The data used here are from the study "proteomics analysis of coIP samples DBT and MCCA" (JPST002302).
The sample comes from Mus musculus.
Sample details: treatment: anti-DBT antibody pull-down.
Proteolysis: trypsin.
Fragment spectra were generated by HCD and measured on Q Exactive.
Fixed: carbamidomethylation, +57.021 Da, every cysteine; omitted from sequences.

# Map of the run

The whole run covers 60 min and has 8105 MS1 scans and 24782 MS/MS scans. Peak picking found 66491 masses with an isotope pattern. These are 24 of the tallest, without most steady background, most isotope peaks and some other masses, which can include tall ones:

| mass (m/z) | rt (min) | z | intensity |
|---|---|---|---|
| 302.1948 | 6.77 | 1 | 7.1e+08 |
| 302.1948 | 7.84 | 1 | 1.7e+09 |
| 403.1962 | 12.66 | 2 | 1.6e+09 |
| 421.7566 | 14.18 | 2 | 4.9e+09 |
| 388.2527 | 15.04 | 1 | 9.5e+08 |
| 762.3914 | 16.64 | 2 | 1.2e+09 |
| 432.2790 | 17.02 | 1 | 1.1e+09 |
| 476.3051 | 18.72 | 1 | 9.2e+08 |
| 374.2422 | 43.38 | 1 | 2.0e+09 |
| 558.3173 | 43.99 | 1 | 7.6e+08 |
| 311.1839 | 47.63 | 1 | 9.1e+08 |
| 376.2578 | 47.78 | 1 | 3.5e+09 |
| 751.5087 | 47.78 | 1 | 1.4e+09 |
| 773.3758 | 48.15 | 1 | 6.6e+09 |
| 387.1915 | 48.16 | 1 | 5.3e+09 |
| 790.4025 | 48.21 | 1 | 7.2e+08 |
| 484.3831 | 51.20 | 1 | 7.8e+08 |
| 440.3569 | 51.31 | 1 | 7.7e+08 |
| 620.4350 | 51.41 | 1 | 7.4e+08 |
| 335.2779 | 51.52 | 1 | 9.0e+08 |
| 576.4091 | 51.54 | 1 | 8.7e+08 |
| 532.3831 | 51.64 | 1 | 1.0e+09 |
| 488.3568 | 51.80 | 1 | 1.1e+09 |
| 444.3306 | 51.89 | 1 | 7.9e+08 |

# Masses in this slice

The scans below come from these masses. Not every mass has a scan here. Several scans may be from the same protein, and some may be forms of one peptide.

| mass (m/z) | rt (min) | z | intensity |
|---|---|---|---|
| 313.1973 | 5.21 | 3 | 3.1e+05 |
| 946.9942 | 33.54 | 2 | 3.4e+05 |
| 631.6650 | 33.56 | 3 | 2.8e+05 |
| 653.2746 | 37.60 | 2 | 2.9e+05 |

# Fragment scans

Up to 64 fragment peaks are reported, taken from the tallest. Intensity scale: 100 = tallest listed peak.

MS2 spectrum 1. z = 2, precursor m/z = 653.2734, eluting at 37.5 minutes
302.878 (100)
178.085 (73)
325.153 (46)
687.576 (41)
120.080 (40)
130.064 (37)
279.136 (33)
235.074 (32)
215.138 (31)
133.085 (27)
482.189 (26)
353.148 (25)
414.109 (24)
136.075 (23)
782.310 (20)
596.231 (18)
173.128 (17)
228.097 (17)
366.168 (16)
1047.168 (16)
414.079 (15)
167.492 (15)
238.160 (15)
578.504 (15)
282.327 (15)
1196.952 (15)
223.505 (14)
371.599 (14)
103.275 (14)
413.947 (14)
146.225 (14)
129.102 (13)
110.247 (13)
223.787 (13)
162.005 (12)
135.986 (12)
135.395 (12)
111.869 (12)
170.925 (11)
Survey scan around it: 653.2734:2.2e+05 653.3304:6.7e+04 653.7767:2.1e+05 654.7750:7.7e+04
Fragment annotation:
y2+ +M[Oxidation]I: 279.136
y3+ +S: 366.168
b2+ +[Acetyl]-YF: 353.148
b3+ +E: 482.189
b4+ +N: 596.231
b5+ +W: 782.310
y2-CH4SO+: 215.138
a1+: 178.085
a2+: 325.153
Imm-F: 120.080
Imm-Y: 136.075
Hits:
1. [Acetyl]-YFENWSASM[Oxidation]I (85%)
Protein: Cytochrome c oxidase subunit 2 (Mtco2, P00405)

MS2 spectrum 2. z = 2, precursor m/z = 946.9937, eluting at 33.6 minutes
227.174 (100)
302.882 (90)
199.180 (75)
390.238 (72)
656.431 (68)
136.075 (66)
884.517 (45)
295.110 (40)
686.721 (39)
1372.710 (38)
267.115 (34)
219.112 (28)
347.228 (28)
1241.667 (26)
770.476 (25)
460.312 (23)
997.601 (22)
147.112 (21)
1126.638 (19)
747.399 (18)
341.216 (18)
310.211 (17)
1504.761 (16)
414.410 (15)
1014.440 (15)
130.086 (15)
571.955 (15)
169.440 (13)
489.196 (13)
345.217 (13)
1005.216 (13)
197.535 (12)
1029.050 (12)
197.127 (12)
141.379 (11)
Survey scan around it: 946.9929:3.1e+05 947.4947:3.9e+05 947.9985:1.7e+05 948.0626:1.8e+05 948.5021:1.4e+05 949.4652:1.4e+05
Fragment annotation:
y1+ +K: 147.112
y3+ +TV: 347.228
y4+ +L: 460.312
y6+ +PV: 656.431
y7+ +N: 770.476
y8+ +N: 884.517
y9+ +I: 997.601
y10+ +E: 1126.638
y11+ +D: 1241.667
y12+ +M: 1372.710
b2+ +IL: 227.174
b3+ +Y: 390.238
y1-NH3+: 130.086
a2+: 199.180
internal PV: 197.127
internal YM-CO: 267.115
internal YM: 295.110
internal PVL: 310.211
internal MDEI: 489.196
Imm-Y: 136.075
Hits:
1. ILYMMDEINNPVLTVK (99%)
Protein: Cytochrome c oxidase subunit 2 (Mtco2, P00405)

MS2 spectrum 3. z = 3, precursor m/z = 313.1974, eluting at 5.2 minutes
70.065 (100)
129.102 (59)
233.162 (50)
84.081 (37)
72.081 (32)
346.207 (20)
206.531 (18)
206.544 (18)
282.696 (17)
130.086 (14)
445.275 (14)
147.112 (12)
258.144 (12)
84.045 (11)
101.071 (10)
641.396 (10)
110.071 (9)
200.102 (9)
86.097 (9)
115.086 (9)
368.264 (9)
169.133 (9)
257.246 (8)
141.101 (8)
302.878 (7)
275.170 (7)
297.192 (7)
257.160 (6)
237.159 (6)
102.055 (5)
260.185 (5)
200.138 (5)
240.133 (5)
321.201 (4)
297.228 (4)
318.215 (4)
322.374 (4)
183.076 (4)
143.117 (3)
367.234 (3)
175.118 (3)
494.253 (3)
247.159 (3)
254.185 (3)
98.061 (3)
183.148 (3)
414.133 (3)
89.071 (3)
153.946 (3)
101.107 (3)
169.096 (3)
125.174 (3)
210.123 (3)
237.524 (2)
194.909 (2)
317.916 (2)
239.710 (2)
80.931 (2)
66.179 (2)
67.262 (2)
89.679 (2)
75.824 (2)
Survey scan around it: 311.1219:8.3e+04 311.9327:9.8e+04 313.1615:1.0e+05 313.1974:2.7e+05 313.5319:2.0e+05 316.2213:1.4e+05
Fragment annotation:
y1+ +K: 147.112
y2+ +Q: 275.170
y3+ +A: 346.207
y4+ +V: 445.275
y6+ +PV: 641.396
y6++: 321.201
b2+ +PA: 169.096
b3+ +K: 297.192
b5++ +PV: 247.159
y1-H2O+: 129.102
y1-NH3+: 130.086
y2-H2O+: 257.160
y2-NH3+: 258.144
a2+: 141.101
internal PVVA: 367.234
Imm-P: 70.065
Imm-V: 72.081
Imm-Q-NH3: 84.045
Imm-K-NH3: 84.081
Imm-Q: 101.071
Imm-K: 101.107
Hits:
1. PAKPVVAQK (99%)
Protein: CDGSH iron-sulfur domain-containing protein 3, mitochondrial (Cisd3, B1AR13)

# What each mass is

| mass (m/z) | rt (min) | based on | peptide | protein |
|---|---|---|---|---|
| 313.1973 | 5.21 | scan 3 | PAKPVVAQK | Cisd3 |
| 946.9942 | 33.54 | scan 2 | ILYMMDEINNPVLTVK | Mtco2 |
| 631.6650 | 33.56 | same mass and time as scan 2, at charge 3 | ILYMMDEINNPVLTVK | Mtco2 |
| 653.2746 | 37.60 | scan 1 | [Acetyl]-YFENWSASM[Oxidation]I | Mtco2 |

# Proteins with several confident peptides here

- Scans 1 and 2: 2 peptides of Cytochrome c oxidase subunit 2 (Mtco2, P00405). These scans cover residues 83-98 and 218-227 of its 227 residues.